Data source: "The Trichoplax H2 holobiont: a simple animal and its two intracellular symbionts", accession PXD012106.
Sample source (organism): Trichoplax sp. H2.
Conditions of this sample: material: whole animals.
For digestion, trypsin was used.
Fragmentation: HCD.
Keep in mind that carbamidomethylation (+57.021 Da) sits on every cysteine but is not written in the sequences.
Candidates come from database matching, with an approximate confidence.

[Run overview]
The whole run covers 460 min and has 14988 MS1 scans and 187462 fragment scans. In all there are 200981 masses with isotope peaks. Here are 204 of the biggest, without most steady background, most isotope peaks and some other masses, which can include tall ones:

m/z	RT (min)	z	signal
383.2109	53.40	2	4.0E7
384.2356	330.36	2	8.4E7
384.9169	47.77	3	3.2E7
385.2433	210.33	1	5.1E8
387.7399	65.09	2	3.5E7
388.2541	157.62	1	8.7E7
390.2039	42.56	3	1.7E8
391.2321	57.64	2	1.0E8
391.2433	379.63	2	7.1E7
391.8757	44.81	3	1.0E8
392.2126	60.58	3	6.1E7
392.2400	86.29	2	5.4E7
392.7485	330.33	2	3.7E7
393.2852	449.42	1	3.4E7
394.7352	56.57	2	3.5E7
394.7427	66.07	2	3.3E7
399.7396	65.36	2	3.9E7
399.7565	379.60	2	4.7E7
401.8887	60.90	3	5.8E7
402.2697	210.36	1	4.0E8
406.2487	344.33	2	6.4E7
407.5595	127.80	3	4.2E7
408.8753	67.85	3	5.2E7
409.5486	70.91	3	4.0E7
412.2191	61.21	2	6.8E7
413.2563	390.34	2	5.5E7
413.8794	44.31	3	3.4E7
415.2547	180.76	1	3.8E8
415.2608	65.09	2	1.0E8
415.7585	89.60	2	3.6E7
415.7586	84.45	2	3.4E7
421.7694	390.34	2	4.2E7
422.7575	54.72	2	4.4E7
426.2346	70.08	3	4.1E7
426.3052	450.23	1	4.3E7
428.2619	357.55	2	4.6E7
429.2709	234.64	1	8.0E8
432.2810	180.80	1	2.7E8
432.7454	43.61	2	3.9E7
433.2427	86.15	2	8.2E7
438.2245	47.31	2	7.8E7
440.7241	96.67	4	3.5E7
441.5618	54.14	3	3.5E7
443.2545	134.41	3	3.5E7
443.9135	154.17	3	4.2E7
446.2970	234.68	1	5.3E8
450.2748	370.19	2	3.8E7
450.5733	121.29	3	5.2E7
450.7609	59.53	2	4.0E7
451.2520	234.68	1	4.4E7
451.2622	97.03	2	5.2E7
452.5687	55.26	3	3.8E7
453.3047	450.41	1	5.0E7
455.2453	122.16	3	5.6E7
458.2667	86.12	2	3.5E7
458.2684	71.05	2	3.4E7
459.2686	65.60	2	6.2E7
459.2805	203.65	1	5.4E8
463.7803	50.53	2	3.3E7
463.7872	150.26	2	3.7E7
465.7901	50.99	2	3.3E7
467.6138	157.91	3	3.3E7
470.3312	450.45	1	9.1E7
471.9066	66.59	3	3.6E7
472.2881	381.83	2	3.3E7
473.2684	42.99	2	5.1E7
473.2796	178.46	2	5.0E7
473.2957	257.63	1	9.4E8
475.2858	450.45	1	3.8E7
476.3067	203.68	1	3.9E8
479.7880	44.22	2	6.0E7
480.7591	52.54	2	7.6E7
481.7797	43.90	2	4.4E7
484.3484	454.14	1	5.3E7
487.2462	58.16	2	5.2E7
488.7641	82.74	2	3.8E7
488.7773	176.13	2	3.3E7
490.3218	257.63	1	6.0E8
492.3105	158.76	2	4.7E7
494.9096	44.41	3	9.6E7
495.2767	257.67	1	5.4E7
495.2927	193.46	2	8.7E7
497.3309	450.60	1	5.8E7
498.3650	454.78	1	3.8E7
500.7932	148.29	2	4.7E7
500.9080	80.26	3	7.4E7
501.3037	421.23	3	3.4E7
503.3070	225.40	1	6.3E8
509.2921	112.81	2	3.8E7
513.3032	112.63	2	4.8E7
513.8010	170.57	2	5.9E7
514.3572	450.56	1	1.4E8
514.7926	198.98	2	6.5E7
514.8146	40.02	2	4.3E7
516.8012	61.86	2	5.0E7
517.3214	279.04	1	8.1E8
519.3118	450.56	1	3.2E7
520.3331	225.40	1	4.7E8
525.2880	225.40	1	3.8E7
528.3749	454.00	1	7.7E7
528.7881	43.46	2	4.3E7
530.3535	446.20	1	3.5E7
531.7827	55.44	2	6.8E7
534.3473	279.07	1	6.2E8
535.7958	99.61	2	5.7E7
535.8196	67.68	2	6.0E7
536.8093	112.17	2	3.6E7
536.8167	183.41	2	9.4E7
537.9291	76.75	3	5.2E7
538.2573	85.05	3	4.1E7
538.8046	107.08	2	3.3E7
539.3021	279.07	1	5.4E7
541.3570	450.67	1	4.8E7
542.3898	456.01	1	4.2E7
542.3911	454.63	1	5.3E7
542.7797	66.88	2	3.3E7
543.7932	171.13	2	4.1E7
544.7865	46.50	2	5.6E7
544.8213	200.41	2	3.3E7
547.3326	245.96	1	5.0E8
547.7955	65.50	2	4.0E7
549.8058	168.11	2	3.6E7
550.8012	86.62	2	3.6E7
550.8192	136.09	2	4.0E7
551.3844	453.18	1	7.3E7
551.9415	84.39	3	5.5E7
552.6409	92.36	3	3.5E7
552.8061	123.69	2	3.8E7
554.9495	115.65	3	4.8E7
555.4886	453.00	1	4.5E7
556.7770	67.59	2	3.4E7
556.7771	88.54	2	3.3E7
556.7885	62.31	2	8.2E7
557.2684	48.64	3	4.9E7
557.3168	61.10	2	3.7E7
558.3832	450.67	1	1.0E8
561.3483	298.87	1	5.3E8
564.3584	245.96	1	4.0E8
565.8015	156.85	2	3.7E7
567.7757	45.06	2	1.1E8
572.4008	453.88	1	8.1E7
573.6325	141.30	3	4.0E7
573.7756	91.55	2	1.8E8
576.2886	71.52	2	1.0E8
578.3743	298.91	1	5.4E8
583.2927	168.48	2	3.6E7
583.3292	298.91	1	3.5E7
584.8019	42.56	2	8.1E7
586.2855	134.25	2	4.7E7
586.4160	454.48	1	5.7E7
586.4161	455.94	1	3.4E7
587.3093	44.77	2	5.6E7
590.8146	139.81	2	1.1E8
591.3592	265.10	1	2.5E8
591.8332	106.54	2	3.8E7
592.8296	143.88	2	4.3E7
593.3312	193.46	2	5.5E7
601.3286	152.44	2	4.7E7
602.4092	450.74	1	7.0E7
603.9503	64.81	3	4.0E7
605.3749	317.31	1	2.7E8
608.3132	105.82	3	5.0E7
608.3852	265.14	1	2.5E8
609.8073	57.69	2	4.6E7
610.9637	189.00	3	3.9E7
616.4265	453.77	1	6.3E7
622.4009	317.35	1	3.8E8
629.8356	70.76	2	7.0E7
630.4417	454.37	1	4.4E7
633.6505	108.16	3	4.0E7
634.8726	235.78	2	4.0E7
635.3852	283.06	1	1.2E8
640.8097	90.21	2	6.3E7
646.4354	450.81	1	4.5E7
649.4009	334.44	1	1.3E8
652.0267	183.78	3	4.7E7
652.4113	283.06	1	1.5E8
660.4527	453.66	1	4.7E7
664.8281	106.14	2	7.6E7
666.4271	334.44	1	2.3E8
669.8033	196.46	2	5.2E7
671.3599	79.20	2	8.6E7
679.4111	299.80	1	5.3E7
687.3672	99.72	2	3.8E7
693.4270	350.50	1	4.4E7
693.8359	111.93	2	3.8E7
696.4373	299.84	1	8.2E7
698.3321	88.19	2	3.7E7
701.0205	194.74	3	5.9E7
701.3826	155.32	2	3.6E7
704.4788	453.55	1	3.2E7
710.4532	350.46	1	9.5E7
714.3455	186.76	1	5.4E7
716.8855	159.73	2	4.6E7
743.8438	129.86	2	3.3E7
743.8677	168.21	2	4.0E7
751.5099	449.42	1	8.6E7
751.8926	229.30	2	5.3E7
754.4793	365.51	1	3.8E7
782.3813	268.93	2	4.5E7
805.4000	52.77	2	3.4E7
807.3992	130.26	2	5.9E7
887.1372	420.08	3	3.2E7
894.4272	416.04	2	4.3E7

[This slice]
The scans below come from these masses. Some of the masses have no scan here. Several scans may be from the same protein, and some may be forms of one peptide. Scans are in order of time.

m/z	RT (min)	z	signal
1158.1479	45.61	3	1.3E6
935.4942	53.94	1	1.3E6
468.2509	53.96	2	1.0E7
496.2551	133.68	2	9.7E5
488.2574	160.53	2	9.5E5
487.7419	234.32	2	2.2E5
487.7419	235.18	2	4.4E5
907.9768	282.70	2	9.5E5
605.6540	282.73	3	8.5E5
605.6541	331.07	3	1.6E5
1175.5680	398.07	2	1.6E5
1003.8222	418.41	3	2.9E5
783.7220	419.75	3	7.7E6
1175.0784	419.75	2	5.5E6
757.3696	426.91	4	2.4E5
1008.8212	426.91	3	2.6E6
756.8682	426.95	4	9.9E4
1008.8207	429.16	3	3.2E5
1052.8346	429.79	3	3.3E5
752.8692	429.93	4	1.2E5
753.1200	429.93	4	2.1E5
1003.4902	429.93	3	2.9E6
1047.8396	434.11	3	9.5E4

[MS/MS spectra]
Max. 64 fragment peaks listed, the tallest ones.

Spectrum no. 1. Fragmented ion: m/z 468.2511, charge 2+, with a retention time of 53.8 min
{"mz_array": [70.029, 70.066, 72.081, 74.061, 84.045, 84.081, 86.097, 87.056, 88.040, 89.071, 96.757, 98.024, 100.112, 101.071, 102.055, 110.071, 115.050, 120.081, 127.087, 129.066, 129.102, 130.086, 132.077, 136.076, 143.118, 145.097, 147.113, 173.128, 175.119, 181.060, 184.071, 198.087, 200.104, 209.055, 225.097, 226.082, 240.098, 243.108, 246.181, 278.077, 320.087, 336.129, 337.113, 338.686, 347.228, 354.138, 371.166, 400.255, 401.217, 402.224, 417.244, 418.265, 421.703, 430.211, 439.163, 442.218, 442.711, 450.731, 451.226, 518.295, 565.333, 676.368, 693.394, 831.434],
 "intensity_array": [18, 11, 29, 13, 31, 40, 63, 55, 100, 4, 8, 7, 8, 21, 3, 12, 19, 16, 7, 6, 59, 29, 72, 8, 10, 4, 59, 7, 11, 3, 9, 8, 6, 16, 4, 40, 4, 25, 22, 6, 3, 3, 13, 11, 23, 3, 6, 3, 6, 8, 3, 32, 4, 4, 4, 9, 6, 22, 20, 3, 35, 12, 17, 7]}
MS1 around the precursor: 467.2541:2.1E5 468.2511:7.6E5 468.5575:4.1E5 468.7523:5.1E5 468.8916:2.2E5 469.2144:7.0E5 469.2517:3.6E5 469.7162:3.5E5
Fragment matches:
72.081  imm. V
74.061  imm. T
84.045  imm. Q-NH3
84.081  imm. K-NH3
87.056  a1
101.071  imm. Q
120.081  imm. F
129.102  y1-H2O
130.086  y1-NH3
147.113  y1
225.097  b2-H2O
226.082  b2-NH3
243.108  b2
246.181  y2
338.686  y6-NH3++
347.228  y3
354.138  b3-NH3
371.166  b3
400.255  y4-H2O
402.224  y7-H2O++
418.265  y4
565.333  y5
676.368  y6-NH3
693.394  y6
Ranked matches:
1. NQQFATVK, almost certain
Protein: AB hydrolase-1 domain-containing protein (TRIADDRAFT_64295, B3S950, Trichoplax adhaerens)

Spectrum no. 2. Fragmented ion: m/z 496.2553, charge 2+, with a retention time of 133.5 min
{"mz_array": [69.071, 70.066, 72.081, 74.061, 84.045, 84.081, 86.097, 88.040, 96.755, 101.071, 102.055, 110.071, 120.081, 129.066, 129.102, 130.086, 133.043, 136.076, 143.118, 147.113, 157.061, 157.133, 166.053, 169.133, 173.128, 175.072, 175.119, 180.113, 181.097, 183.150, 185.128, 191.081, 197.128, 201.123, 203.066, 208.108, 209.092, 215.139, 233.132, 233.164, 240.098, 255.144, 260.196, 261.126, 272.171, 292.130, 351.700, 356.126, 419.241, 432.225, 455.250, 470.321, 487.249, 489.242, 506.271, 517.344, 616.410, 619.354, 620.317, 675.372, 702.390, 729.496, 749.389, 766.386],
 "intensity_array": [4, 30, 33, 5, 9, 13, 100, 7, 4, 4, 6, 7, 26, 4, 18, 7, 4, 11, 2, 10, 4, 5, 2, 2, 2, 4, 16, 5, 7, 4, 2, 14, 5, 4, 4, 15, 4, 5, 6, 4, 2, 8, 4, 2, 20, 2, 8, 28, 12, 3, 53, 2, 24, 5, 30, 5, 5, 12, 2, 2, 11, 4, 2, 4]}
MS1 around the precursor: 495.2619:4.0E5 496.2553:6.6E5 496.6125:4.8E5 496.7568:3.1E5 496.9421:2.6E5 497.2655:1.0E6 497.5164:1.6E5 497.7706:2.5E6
Fragment matches:
70.066  imm. P
84.045  imm. Q-NH3
86.097  imm. L/I
101.071  a1
120.081  imm. F
173.128  internal-LS-CO
175.119  y1
201.123  internal-LS
208.108  b2-H2O
209.092  b2-NH3
233.132  internal-M[+15.9949]L-CO
255.144  y2-NH3
261.126  internal-M[+15.9949]L
272.171  y2
356.126  b3-NH3
419.241  y3
432.225  y7++
487.249  parent-H2O++
489.242  y4-NH3
506.271  y4
619.354  y5
702.390  y6-CH4SO
766.386  y6
Ranked matches:
1. QPM[+15.9949]LSFPR, almost certain
Protein: AB hydrolase-1 domain-containing protein (TRIADDRAFT_64295, B3S950, Trichoplax adhaerens)

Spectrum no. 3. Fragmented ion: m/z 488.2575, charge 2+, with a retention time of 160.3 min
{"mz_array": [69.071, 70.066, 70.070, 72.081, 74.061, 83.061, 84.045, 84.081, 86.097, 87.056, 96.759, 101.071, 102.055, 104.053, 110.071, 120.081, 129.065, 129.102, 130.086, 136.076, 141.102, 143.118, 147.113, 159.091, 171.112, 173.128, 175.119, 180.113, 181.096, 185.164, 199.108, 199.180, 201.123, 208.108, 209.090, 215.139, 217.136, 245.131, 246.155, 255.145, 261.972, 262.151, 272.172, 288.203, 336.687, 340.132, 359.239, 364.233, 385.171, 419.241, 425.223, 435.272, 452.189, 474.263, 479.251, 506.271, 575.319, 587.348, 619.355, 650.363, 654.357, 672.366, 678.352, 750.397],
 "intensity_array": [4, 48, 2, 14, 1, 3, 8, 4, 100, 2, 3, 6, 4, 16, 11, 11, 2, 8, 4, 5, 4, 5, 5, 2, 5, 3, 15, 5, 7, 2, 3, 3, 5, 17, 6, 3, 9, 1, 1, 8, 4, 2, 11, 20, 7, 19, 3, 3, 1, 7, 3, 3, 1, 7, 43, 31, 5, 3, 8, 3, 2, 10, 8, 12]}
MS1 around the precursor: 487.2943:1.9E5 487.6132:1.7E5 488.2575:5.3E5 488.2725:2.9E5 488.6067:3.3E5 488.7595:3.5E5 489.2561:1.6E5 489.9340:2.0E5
Compared with scan 2, this peptide measures about 16.00 Da lighter. Shared peaks include that scan's y1, y2, y3, y4 and y5. Shifted by that mass: that scan's y6 to 750.397.
Fragment matches:
70.066  imm. P
84.045  imm. Q-NH3
86.097  imm. L/I
101.071  a1
104.053  imm. M
120.081  imm. F
173.128  internal-LS-CO
175.119  y1
201.123  internal-LS
208.108  b2-H2O
209.090  b2-NH3
217.136  internal-ML-CO
245.131  internal-ML
255.145  y2-NH3
272.172  y2
340.132  b3-NH3
419.241  y3
479.251  parent-H2O++
506.271  y4
619.355  y5
750.397  y6
Ranked matches:
1. QPMLSFPR, almost certain
Protein: AB hydrolase-1 domain-containing protein (TRIADDRAFT_64295, B3S950, Trichoplax adhaerens)

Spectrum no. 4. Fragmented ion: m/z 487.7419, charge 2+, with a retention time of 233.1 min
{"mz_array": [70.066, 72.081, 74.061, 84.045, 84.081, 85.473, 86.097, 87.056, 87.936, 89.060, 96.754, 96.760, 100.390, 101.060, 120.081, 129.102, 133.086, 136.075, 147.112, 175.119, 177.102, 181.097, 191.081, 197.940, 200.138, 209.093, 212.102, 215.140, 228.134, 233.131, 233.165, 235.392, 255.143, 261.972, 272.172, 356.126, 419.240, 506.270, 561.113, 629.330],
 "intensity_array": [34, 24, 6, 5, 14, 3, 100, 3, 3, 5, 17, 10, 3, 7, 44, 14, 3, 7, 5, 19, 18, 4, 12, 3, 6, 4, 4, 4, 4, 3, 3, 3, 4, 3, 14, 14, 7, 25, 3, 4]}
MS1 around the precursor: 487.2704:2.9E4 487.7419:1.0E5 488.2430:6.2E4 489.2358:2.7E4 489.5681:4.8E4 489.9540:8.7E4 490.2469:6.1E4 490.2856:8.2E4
Against scan 2, the neutral mass is about 17.03 Da lighter. Shared peaks include that scan's y1, y2, y3 and y4.
Fragment matches:
70.066  imm. P
84.045  a1
86.097  imm. L/I
120.081  imm. F
175.119  y1
181.097  a2
191.081  b2-H2O
209.093  b2
255.143  y2-NH3
272.172  y2
356.126  b3
419.240  y3
506.270  y4
Ranked matches:
1. [-17.0265]-QPM[+15.9949]LSFPR, almost certain
Protein: AB hydrolase-1 domain-containing protein (TRIADDRAFT_64295, B3S950, Trichoplax adhaerens)

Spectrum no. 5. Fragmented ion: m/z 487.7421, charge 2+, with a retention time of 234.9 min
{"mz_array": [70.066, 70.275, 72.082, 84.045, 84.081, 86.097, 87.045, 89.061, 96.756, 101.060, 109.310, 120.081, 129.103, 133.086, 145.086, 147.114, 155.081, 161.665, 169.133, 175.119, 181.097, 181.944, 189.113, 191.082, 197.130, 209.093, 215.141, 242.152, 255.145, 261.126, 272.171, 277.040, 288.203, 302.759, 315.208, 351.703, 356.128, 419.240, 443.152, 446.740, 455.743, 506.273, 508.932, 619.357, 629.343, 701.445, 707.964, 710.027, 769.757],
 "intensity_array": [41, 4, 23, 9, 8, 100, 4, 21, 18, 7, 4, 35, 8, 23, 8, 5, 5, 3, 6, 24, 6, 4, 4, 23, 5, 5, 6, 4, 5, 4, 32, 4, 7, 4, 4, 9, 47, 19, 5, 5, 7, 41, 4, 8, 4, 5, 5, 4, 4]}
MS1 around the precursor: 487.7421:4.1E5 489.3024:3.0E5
The same precursor as scan 4, but 2 min later. Shared peaks include that scan's b2, b3, y1, y2, y3 and y4.
Fragment matches:
70.066  imm. P
84.045  a1
86.097  imm. L/I
120.081  imm. F
175.119  y1
181.097  a2
191.082  b2-H2O
209.093  b2
255.145  y2-NH3
261.126  internal-M[+15.9949]L
272.171  y2
356.128  b3
419.240  y3
455.743  parent-CH4SO++
506.273  y4
619.357  y5
Ranked matches:
1. [-17.0265]-QPM[+15.9949]LSFPR, almost certain
Protein: AB hydrolase-1 domain-containing protein (TRIADDRAFT_64295, B3S950, Trichoplax adhaerens)

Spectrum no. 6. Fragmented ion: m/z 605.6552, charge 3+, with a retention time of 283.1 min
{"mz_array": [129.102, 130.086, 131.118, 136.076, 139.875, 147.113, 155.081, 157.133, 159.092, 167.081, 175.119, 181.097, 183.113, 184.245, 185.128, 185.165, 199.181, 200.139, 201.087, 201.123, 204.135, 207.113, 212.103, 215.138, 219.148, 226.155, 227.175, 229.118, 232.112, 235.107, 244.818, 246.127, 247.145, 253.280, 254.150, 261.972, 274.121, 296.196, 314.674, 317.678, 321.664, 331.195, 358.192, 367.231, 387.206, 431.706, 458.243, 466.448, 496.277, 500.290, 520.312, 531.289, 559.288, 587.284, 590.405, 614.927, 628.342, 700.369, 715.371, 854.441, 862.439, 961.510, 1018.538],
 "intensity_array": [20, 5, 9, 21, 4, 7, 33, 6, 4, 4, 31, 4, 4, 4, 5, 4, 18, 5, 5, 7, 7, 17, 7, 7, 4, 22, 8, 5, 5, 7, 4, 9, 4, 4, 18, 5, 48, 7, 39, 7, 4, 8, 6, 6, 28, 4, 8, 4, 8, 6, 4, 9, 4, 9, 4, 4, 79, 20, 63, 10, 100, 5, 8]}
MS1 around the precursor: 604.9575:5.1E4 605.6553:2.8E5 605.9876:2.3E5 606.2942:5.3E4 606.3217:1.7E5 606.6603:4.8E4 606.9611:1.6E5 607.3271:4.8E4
Fragment matches:
155.081  internal-PG
157.133  internal-LA-CO
175.119  y1
185.128  internal-LA
199.181  internal-IL-CO
201.087  internal-AE
207.113  internal-FS-CO
212.103  internal-PN
219.148  internal-VF-CO
227.175  internal-IL
235.107  internal-FS
246.127  a2
247.145  internal-VF
254.150  internal-PGV
274.121  b2
314.674  y5++
358.192  y6++
387.206  b3
458.243  internal-CILA
500.290  b4
531.289  y4
628.342  y5
700.369  b6
715.371  y6
854.441  b8
862.439  y7
961.510  y8
1018.538  y9
Ranked matches:
1. LCILAEPGVFSPNIER, almost certain
Protein: AB hydrolase-1 domain-containing protein (TRIADDRAFT_64295, B3S950, Trichoplax adhaerens)

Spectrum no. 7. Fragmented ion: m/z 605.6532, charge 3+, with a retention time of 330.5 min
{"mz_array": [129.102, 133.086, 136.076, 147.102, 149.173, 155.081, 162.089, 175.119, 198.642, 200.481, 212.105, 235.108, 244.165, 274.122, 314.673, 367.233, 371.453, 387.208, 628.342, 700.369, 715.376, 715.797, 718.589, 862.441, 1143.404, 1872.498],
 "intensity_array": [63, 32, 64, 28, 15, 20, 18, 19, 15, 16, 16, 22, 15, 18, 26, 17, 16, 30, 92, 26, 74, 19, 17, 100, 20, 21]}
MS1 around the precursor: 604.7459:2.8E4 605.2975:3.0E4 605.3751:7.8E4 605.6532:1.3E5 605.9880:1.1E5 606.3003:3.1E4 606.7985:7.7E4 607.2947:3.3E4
Same precursor as scan 6, but 47 min later. Shared peaks include that scan's b2, b3, b6, y1, y5, y5++, y6 and y7.
Fragment matches:
155.081  internal-PG
175.119  y1
212.105  internal-PN
235.108  internal-FS
274.122  b2
314.673  y5++
387.208  b3
628.342  y5
700.369  b6
715.376  y6
862.441  y7
Ranked matches:
1. LCILAEPGVFSPNIER, highly likely
Protein: AB hydrolase-1 domain-containing protein (TRIADDRAFT_64295, B3S950, Trichoplax adhaerens)

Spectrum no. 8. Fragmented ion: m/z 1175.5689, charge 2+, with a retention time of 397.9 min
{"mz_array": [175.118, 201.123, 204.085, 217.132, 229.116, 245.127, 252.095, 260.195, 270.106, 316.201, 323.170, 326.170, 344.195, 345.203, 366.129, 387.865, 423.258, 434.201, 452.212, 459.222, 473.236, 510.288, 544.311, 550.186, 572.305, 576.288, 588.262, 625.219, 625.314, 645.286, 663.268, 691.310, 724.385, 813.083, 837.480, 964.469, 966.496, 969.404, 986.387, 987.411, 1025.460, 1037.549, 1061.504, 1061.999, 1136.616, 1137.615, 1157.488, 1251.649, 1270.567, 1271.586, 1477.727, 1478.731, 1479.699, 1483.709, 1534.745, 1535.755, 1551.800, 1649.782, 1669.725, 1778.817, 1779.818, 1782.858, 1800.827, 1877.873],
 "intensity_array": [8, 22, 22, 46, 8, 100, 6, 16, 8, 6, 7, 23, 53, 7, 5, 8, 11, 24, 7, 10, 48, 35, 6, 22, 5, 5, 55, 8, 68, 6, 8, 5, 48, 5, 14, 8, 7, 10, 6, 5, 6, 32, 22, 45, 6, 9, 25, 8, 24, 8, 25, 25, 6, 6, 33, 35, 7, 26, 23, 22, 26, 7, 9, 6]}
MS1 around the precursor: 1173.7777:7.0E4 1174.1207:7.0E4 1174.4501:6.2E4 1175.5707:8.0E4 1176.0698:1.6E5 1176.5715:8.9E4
Fragment matches:
201.123  a2
217.132  internal-PF-CO
229.116  b2
245.127  internal-PF
260.195  y2
270.106  internal-DGP
326.170  b3
344.195  internal-PFV
366.129  internal-N[+0.9840]SY
423.258  y3
473.236  b4
510.288  y4
544.311  a5
572.305  b5
588.262  internal-PFVED
625.314  y5
645.286  internal-PFVEDG
724.385  y6
837.480  y7
966.496  y8
1037.549  y9
1061.504  y19++
1061.999  y19++ isotope
1136.616  y10
1251.649  y11
1477.727  y13
1478.731  y13 isotope
1534.745  y14
1535.755  y14 isotope
1649.782  y15
1778.817  y16
1779.818  y16 isotope
1877.873  y17
Ranked matches:
1. DIPFVEDGPEDVAEIVN[+0.9840]SYIK, almost certain
Protein: AB hydrolase-1 domain-containing protein (TRIADDRAFT_64295, B3S950, Trichoplax adhaerens)

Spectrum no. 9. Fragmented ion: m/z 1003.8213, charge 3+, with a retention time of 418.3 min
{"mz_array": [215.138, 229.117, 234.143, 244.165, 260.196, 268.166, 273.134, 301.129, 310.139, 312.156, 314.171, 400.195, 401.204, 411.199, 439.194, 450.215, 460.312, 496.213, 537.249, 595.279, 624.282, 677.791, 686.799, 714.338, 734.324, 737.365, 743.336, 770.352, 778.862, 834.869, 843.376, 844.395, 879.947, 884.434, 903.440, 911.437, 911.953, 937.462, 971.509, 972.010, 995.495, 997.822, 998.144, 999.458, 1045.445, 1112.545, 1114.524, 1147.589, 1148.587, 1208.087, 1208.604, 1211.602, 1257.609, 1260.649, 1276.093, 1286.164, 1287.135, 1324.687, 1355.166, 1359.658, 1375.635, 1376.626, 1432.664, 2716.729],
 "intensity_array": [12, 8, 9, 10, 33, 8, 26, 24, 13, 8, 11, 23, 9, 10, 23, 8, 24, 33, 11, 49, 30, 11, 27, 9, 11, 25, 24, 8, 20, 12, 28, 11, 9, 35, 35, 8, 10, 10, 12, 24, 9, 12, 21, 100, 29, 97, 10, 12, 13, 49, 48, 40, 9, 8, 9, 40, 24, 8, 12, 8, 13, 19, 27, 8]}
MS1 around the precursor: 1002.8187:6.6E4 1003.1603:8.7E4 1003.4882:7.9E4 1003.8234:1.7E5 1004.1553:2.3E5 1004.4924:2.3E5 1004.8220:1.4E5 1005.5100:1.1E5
Fragment matches:
229.117  internal-IN[+0.9840]
234.143  y2
314.171  internal-EIA
450.215  y4
537.249  y5
624.282  y6
677.791  b12-H2O++
686.799  b12++
714.338  b6
734.324  b13-H2O++
737.365  y7
743.336  b13++
770.352  b14-NH3++
778.862  b14++
834.869  b15-NH3++
843.376  b7
884.434  y8
997.822  parent-H2O+++
998.144  parent-NH3+++
999.458  y9
1045.445  b9
1112.545  y10
1211.602  y11
1324.687  y12
Ranked matches:
1. GLHFMQEDSPTEIAELVIN[+0.9840]FLSSESSK, almost certain
Protein: AB hydrolase-1 domain-containing protein (TRIADDRAFT_64295, B3S950, Trichoplax adhaerens)

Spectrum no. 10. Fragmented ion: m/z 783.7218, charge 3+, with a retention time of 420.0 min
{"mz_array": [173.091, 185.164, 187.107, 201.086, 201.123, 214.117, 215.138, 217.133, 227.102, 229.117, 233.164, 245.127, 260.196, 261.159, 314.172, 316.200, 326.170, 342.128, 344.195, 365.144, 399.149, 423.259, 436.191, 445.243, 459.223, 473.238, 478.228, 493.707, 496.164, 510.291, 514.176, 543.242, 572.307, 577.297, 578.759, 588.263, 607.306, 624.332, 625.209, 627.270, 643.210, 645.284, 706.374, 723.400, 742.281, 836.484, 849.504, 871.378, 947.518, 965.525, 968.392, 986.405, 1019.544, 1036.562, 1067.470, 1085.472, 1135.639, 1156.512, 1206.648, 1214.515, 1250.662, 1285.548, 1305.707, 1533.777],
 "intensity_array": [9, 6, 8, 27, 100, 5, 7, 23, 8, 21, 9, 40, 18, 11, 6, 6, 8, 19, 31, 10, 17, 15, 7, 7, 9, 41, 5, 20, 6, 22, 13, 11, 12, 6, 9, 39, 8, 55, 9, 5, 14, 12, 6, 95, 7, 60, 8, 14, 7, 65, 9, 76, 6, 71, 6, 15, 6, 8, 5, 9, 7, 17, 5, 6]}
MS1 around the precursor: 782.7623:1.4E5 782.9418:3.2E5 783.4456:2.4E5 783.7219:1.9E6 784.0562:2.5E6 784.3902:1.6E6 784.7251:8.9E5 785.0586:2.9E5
Against scan 8, this peptide measures about 0.98 Da lighter. The peaks in common include that scan's b2, b3, b4, b5, y2, y3 and y4. Moved by the same mass: that scan's y5 to 624.332, y6 to 723.400, y7 to 836.484, y8 to 965.525, y9 to 1036.562.
Fragment matches:
173.091  internal-AE-CO
201.086  internal-AE
201.123  a2
214.117  internal-VN
217.133  internal-PF-CO
227.102  internal-PE
229.117  b2
245.127  internal-PF
260.196  y2
314.172  internal-AEI
326.170  b3
342.128  internal-PED
344.195  internal-PFV
365.144  internal-NSY
399.149  internal-EDGP
423.259  y3
445.243  a4
473.238  b4
478.228  internal-NSYI
510.291  y4
572.307  b5
588.263  internal-PFVED
607.306  y5-NH3
624.332  y5
645.284  internal-PFVEDG
706.374  y6-NH3
723.400  y6
836.484  y7
947.518  y8-H2O
965.525  y8
1019.544  y9-NH3
1036.562  y9
1135.639  y10
1214.515  b11
1250.662  y11
1533.777  y14
Ranked matches:
1. DIPFVEDGPEDVAEIVNSYIK, almost certain
Protein: AB hydrolase-1 domain-containing protein (TRIADDRAFT_64295, B3S950, Trichoplax adhaerens)

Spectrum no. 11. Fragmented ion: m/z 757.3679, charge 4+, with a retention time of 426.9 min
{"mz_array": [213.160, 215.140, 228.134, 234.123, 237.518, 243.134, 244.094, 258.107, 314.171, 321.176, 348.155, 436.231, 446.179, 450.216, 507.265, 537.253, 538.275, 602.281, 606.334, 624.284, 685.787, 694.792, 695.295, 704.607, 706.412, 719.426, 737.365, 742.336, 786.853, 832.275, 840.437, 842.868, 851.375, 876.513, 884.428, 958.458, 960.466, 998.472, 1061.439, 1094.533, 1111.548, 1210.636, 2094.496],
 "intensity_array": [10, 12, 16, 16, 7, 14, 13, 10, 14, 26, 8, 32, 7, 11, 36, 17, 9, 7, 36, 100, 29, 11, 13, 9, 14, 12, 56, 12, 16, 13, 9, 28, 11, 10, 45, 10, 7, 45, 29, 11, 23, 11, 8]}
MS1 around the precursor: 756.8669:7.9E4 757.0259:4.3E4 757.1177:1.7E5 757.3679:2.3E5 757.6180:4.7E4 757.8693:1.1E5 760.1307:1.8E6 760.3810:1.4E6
Fragment matches:
213.160  internal-LV
215.140  internal-EI-CO
228.134  internal-IN
243.134  internal-EI
258.107  internal-QE
314.171  internal-EIA
321.176  y3
450.216  y4
537.253  y5
538.275  b5-CH4SO
602.281  b5
624.284  y6
685.787  b12-H2O++
694.792  b12++
695.295  b12++ isotope
737.365  y7
742.336  b13-H2O++
786.853  b14++
842.868  b15-NH3++
851.375  b15++
884.428  y8
998.472  y9
1061.439  b9
1094.533  y10-NH3
1111.548  y10
1210.636  y11
Ranked matches:
1. GLHFM[+15.9949]QEDSPTEIAELVINFLSSESSK at M+2, almost certain
Protein: AB hydrolase-1 domain-containing protein (TRIADDRAFT_64295, B3S950, Trichoplax adhaerens)

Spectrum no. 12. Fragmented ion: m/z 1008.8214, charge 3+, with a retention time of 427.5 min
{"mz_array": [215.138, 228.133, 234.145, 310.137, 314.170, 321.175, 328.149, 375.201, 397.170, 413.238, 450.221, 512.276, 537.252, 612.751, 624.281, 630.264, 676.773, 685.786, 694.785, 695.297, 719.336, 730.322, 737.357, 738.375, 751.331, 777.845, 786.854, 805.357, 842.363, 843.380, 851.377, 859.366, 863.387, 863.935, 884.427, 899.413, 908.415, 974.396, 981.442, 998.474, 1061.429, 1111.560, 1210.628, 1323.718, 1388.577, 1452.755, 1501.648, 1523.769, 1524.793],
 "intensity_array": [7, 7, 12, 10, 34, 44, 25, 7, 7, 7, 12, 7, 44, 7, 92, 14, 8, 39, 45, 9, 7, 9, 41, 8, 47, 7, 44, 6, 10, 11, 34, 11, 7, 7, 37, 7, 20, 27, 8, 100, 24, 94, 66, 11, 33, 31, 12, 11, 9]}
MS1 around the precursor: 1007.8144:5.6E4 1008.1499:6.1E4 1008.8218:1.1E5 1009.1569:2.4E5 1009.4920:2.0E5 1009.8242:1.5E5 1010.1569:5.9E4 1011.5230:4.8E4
Compared with scan 9, the neutral mass is about 15.00 Da heavier. Recurring here: that scan's y2, y4, y5, y6, y7 and y8.
Fragment matches:
228.133  internal-IN
234.145  y2
310.137  internal-PTE-H2O
314.170  internal-EIA
321.175  y3
328.149  internal-PTE
375.201  internal-INF
413.238  internal-AELV
450.221  y4
537.252  y5
624.281  y6
630.264  b11++
685.786  b12-H2O++
694.785  b12++
730.322  b6
737.357  y7
751.331  b13++
777.845  b14-H2O++
786.854  b14++
842.363  b7-NH3
851.377  b15++
859.366  b7
884.427  y8
899.413  b16-NH3++
974.396  b8
981.442  y9-NH3
998.474  y9
1061.429  b9
1111.560  y10
1210.628  y11
1323.718  y12
1388.577  b12
1452.755  y13
1501.648  b13
1523.769  y14
Ranked matches:
1. GLHFM[+15.9949]QEDSPTEIAELVINFLSSESSK, almost certain
Protein: AB hydrolase-1 domain-containing protein (TRIADDRAFT_64295, B3S950, Trichoplax adhaerens)

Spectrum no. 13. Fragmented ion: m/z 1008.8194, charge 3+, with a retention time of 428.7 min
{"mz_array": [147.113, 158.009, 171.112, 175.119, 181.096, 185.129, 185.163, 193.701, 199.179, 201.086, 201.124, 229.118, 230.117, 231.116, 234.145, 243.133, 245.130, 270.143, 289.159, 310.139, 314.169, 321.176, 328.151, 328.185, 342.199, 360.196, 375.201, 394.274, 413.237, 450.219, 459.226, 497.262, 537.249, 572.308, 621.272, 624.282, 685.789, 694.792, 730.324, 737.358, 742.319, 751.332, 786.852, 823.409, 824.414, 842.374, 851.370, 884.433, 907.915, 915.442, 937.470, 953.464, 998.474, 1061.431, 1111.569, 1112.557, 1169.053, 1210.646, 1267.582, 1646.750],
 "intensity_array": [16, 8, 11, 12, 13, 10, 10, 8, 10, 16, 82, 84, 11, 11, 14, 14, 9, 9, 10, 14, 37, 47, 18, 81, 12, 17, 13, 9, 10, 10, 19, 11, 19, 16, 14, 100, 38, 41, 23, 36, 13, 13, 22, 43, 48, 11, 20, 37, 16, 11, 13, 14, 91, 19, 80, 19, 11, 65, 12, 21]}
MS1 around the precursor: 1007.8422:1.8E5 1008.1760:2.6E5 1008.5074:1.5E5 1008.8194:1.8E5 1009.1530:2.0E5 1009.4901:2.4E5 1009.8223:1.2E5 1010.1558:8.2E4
The same precursor as scan 12. Shared peaks include that scan's y3, y4, y5, y6, y7, y8, y9 and y10.
Fragment matches:
147.113  y1
171.112  b2
185.129  internal-IA
201.086  internal-AE
201.124  internal-LS
234.145  y2
243.133  internal-EI
310.139  internal-PTE-H2O
314.169  internal-EIA
321.176  y3
328.151  internal-PTE
342.199  internal-ELV
375.201  internal-INF
413.237  internal-AELV
450.219  y4
537.249  y5
621.272  b11-H2O++
624.282  y6
685.789  b12-H2O++
694.792  b12++
730.324  b6
737.358  y7
742.319  b13-H2O++
751.332  b13++
786.852  b14++
842.374  b15-H2O++
851.370  b15++
884.433  y8
907.915  b16++
998.474  y9
1061.431  b9
1111.569  y10
Ranked matches:
1. GLHFM[+15.9949]QEDSPTEIAELVINFLSSESSK, almost certain
Protein: AB hydrolase-1 domain-containing protein (TRIADDRAFT_64295, B3S950, Trichoplax adhaerens)
Likely interfering peptide: DLVMLLYETALLSSGFSLDEPQTHANR (3+), giving y1 175.119, b2 229.118, y2 289.159, b3 328.185, y3 360.196, b4 459.226, b5 572.308, y7 823.409

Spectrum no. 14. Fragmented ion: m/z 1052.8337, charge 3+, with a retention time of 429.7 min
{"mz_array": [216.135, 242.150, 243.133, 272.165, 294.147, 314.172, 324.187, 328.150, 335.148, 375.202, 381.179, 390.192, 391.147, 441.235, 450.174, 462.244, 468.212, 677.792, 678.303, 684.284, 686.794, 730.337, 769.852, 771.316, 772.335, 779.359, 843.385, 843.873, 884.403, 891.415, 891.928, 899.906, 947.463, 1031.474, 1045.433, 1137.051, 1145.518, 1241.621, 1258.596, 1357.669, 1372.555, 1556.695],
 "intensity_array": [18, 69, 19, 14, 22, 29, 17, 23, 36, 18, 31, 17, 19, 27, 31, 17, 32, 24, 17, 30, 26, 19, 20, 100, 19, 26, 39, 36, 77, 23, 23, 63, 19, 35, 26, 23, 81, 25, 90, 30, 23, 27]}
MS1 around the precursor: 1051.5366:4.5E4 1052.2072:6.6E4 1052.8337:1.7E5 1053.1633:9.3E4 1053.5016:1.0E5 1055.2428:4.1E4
Fragment matches:
216.135  internal-SK
243.133  internal-EI
294.147  y2
314.172  internal-EIA
328.150  internal-PTE
375.202  internal-INF
381.179  y3
391.147  internal-SSES
441.235  internal-PTEI
468.212  y4
677.792  b12-H2O++
684.284  y6
686.794  b12++
769.852  b14-H2O++
771.316  y7
843.385  b7
884.403  y8
891.415  b16-NH3++
899.906  b16++
1031.474  y9
1045.433  b9
1145.518  y10
1258.596  y11
1357.669  y12
1556.695  b14
Ranked matches:
1. GLHFMQEDSPTEIAELVINFLSSESSKM[+15.9949] at M+1, almost certain
Protein: AB hydrolase-1 domain-containing protein (TRIADDRAFT_64295, B3S950, Trichoplax adhaerens)

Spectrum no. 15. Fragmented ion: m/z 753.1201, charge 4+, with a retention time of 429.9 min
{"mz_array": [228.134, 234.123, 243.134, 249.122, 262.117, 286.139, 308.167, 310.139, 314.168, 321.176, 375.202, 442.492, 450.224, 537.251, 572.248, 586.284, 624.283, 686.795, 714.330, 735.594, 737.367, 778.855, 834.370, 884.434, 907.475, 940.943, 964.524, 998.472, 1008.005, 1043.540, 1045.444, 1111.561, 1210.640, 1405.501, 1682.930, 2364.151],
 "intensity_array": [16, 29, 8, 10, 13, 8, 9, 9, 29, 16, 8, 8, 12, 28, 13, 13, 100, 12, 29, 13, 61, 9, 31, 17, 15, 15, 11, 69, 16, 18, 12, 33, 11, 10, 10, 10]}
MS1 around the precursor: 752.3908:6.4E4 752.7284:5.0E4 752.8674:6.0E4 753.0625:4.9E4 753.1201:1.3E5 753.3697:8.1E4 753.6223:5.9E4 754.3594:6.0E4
Fragment matches:
228.134  internal-IN
234.123  internal-NF-CO
243.134  internal-EI
262.117  internal-NF
286.139  internal-SPT
308.167  b3
314.168  internal-EIA
321.176  y3
375.202  internal-INF
450.224  y4
537.251  y5
586.284  b5
624.283  y6
686.795  b12++
714.330  b6
737.367  y7
778.855  b14++
834.370  b15-H2O++
884.434  y8
940.943  b17-NH3++
998.472  y9
1045.444  b9
1111.561  y10
1210.640  y11
Ranked matches:
1. GLHFMQEDSPTEIAELVINFLSSESSK at M+1, almost certain
Protein: AB hydrolase-1 domain-containing protein (TRIADDRAFT_64295, B3S950, Trichoplax adhaerens)

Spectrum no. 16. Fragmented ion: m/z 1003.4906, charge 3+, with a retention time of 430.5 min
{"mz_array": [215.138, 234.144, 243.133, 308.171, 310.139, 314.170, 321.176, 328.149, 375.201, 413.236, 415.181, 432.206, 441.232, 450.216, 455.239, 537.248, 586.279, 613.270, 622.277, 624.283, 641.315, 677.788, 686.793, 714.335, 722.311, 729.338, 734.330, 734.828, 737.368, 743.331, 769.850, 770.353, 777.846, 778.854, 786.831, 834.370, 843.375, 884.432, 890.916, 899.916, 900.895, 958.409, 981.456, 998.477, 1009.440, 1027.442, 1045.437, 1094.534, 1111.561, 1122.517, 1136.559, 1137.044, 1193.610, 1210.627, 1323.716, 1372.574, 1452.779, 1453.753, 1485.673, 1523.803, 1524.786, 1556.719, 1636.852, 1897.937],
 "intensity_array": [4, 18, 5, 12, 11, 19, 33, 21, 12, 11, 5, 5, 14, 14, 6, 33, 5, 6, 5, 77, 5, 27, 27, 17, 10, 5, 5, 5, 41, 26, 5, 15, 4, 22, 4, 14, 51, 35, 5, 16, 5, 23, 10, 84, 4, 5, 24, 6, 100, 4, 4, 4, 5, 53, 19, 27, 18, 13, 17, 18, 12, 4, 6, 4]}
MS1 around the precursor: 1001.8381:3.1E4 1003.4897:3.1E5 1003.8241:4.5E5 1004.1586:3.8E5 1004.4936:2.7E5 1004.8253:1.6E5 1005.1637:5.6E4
Compared with scan 9, this peptide measures about 0.99 Da lighter. The peaks in common include scan 9's b13++, b14++, y2, y4, y5, y6, y7 and y8. Shifted by that mass: that scan's y9 to 998.477, y10 to 1111.561, y11 to 1210.627, y12 to 1323.716.
Fragment matches:
215.138  internal-EI-CO
234.144  y2
243.133  internal-EI
308.171  b3
310.139  internal-PTE-H2O
314.170  internal-EIA
321.176  y3
328.149  internal-PTE
375.201  internal-INF
413.236  internal-AELV
415.181  internal-SPTE
432.206  y4-H2O
441.232  internal-PTEI
450.216  y4
455.239  b4
537.248  y5
586.279  b5
613.270  b11-H2O++
622.277  b11++
624.283  y6
641.315  internal-PTEIAE
677.788  b12-H2O++
686.793  b12++
714.335  b6
734.330  b13-H2O++
734.828  b13-NH3++
737.368  y7
743.331  b13++
769.850  b14-H2O++
770.353  b14-NH3++
778.854  b14++
834.370  b15-H2O++
843.375  b7
884.432  y8
890.916  b16-H2O++
899.916  b16++
958.409  b8
981.456  y9-NH3
998.477  y9
1027.442  b9-H2O
1045.437  b9
1094.534  y10-NH3
1111.561  y10
1136.559  b20++
1193.610  y11-NH3
1210.627  y11
1323.716  y12
1372.574  b12
1485.673  b13
1523.803  y14
1556.719  b14
1636.852  y15
Ranked matches:
1. GLHFMQEDSPTEIAELVINFLSSESSK, almost certain
Protein: AB hydrolase-1 domain-containing protein (TRIADDRAFT_64295, B3S950, Trichoplax adhaerens)

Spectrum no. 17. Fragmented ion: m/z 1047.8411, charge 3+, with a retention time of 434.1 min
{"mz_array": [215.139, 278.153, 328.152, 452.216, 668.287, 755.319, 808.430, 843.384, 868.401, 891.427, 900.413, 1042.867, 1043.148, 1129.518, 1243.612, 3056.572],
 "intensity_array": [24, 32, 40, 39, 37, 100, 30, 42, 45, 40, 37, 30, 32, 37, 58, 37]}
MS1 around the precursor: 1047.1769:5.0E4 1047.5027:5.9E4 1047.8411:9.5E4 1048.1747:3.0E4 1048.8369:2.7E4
Fragment matches:
278.153  y2
452.216  y4
668.287  y6
755.319  y7
843.384  b7
868.401  y8
1129.518  y10
Ranked matches:
1. GLHFMQEDSPTEIAELVINFLSSESSKM at M+2, highly likely
Protein: AB hydrolase-1 domain-containing protein (TRIADDRAFT_64295, B3S950, Trichoplax adhaerens)

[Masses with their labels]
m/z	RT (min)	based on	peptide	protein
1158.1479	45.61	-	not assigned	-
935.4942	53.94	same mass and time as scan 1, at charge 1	NQQFATVK	AB hydrolase-1 domain-containing protein (B3S950)
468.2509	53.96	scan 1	NQQFATVK	AB hydrolase-1 domain-containing protein (B3S950)
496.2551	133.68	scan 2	QPM[+15.9949]LSFPR	AB hydrolase-1 domain-containing protein (B3S950)
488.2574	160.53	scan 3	QPMLSFPR	AB hydrolase-1 domain-containing protein (B3S950)
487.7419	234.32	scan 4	[-17.0265]-QPM[+15.9949]LSFPR	AB hydrolase-1 domain-containing protein (B3S950)
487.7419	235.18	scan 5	[-17.0265]-QPM[+15.9949]LSFPR	AB hydrolase-1 domain-containing protein (B3S950)
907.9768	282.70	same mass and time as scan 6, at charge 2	LCILAEPGVFSPNIER	AB hydrolase-1 domain-containing protein (B3S950)
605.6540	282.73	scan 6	LCILAEPGVFSPNIER	AB hydrolase-1 domain-containing protein (B3S950)
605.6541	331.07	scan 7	LCILAEPGVFSPNIER	AB hydrolase-1 domain-containing protein (B3S950)
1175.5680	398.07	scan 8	DIPFVEDGPEDVAEIVN[+0.9840]SYIK	AB hydrolase-1 domain-containing protein (B3S950)
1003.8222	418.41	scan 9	GLHFMQEDSPTEIAELVIN[+0.9840]FLSSESSK	AB hydrolase-1 domain-containing protein (B3S950)
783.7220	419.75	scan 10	DIPFVEDGPEDVAEIVNSYIK	AB hydrolase-1 domain-containing protein (B3S950)
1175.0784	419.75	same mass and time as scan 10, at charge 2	DIPFVEDGPEDVAEIVNSYIK	AB hydrolase-1 domain-containing protein (B3S950)
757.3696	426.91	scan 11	GLHFM[+15.9949]QEDSPTEIAELVINFLSSESSK at M+2	AB hydrolase-1 domain-containing protein (B3S950)
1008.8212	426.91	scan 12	GLHFM[+15.9949]QEDSPTEIAELVINFLSSESSK	AB hydrolase-1 domain-containing protein (B3S950)
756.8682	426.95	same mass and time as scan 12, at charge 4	GLHFM[+15.9949]QEDSPTEIAELVINFLSSESSK	AB hydrolase-1 domain-containing protein (B3S950)
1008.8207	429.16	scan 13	GLHFM[+15.9949]QEDSPTEIAELVINFLSSESSK	AB hydrolase-1 domain-containing protein (B3S950)
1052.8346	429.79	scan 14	GLHFMQEDSPTEIAELVINFLSSESSKM[+15.9949] at M+1	AB hydrolase-1 domain-containing protein (B3S950)
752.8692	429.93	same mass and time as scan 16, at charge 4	GLHFMQEDSPTEIAELVINFLSSESSK	AB hydrolase-1 domain-containing protein (B3S950)
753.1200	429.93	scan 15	GLHFMQEDSPTEIAELVINFLSSESSK at M+1	AB hydrolase-1 domain-containing protein (B3S950)
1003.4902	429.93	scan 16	GLHFMQEDSPTEIAELVINFLSSESSK	AB hydrolase-1 domain-containing protein (B3S950)
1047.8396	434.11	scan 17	GLHFMQEDSPTEIAELVINFLSSESSKM at M+2	AB hydrolase-1 domain-containing protein (B3S950)

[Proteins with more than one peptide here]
- Scans 1, 2, 3, 4, 5, 6, 7, 8, 9, 10, 11, 12, 13, 14, 15, 16 and 17: 6 peptides of AB hydrolase-1 domain-containing protein (TRIADDRAFT_64295, B3S950, Trichoplax adhaerens). These scans cover residues 212-240, 250-265 and 272-307 of its 307 residues.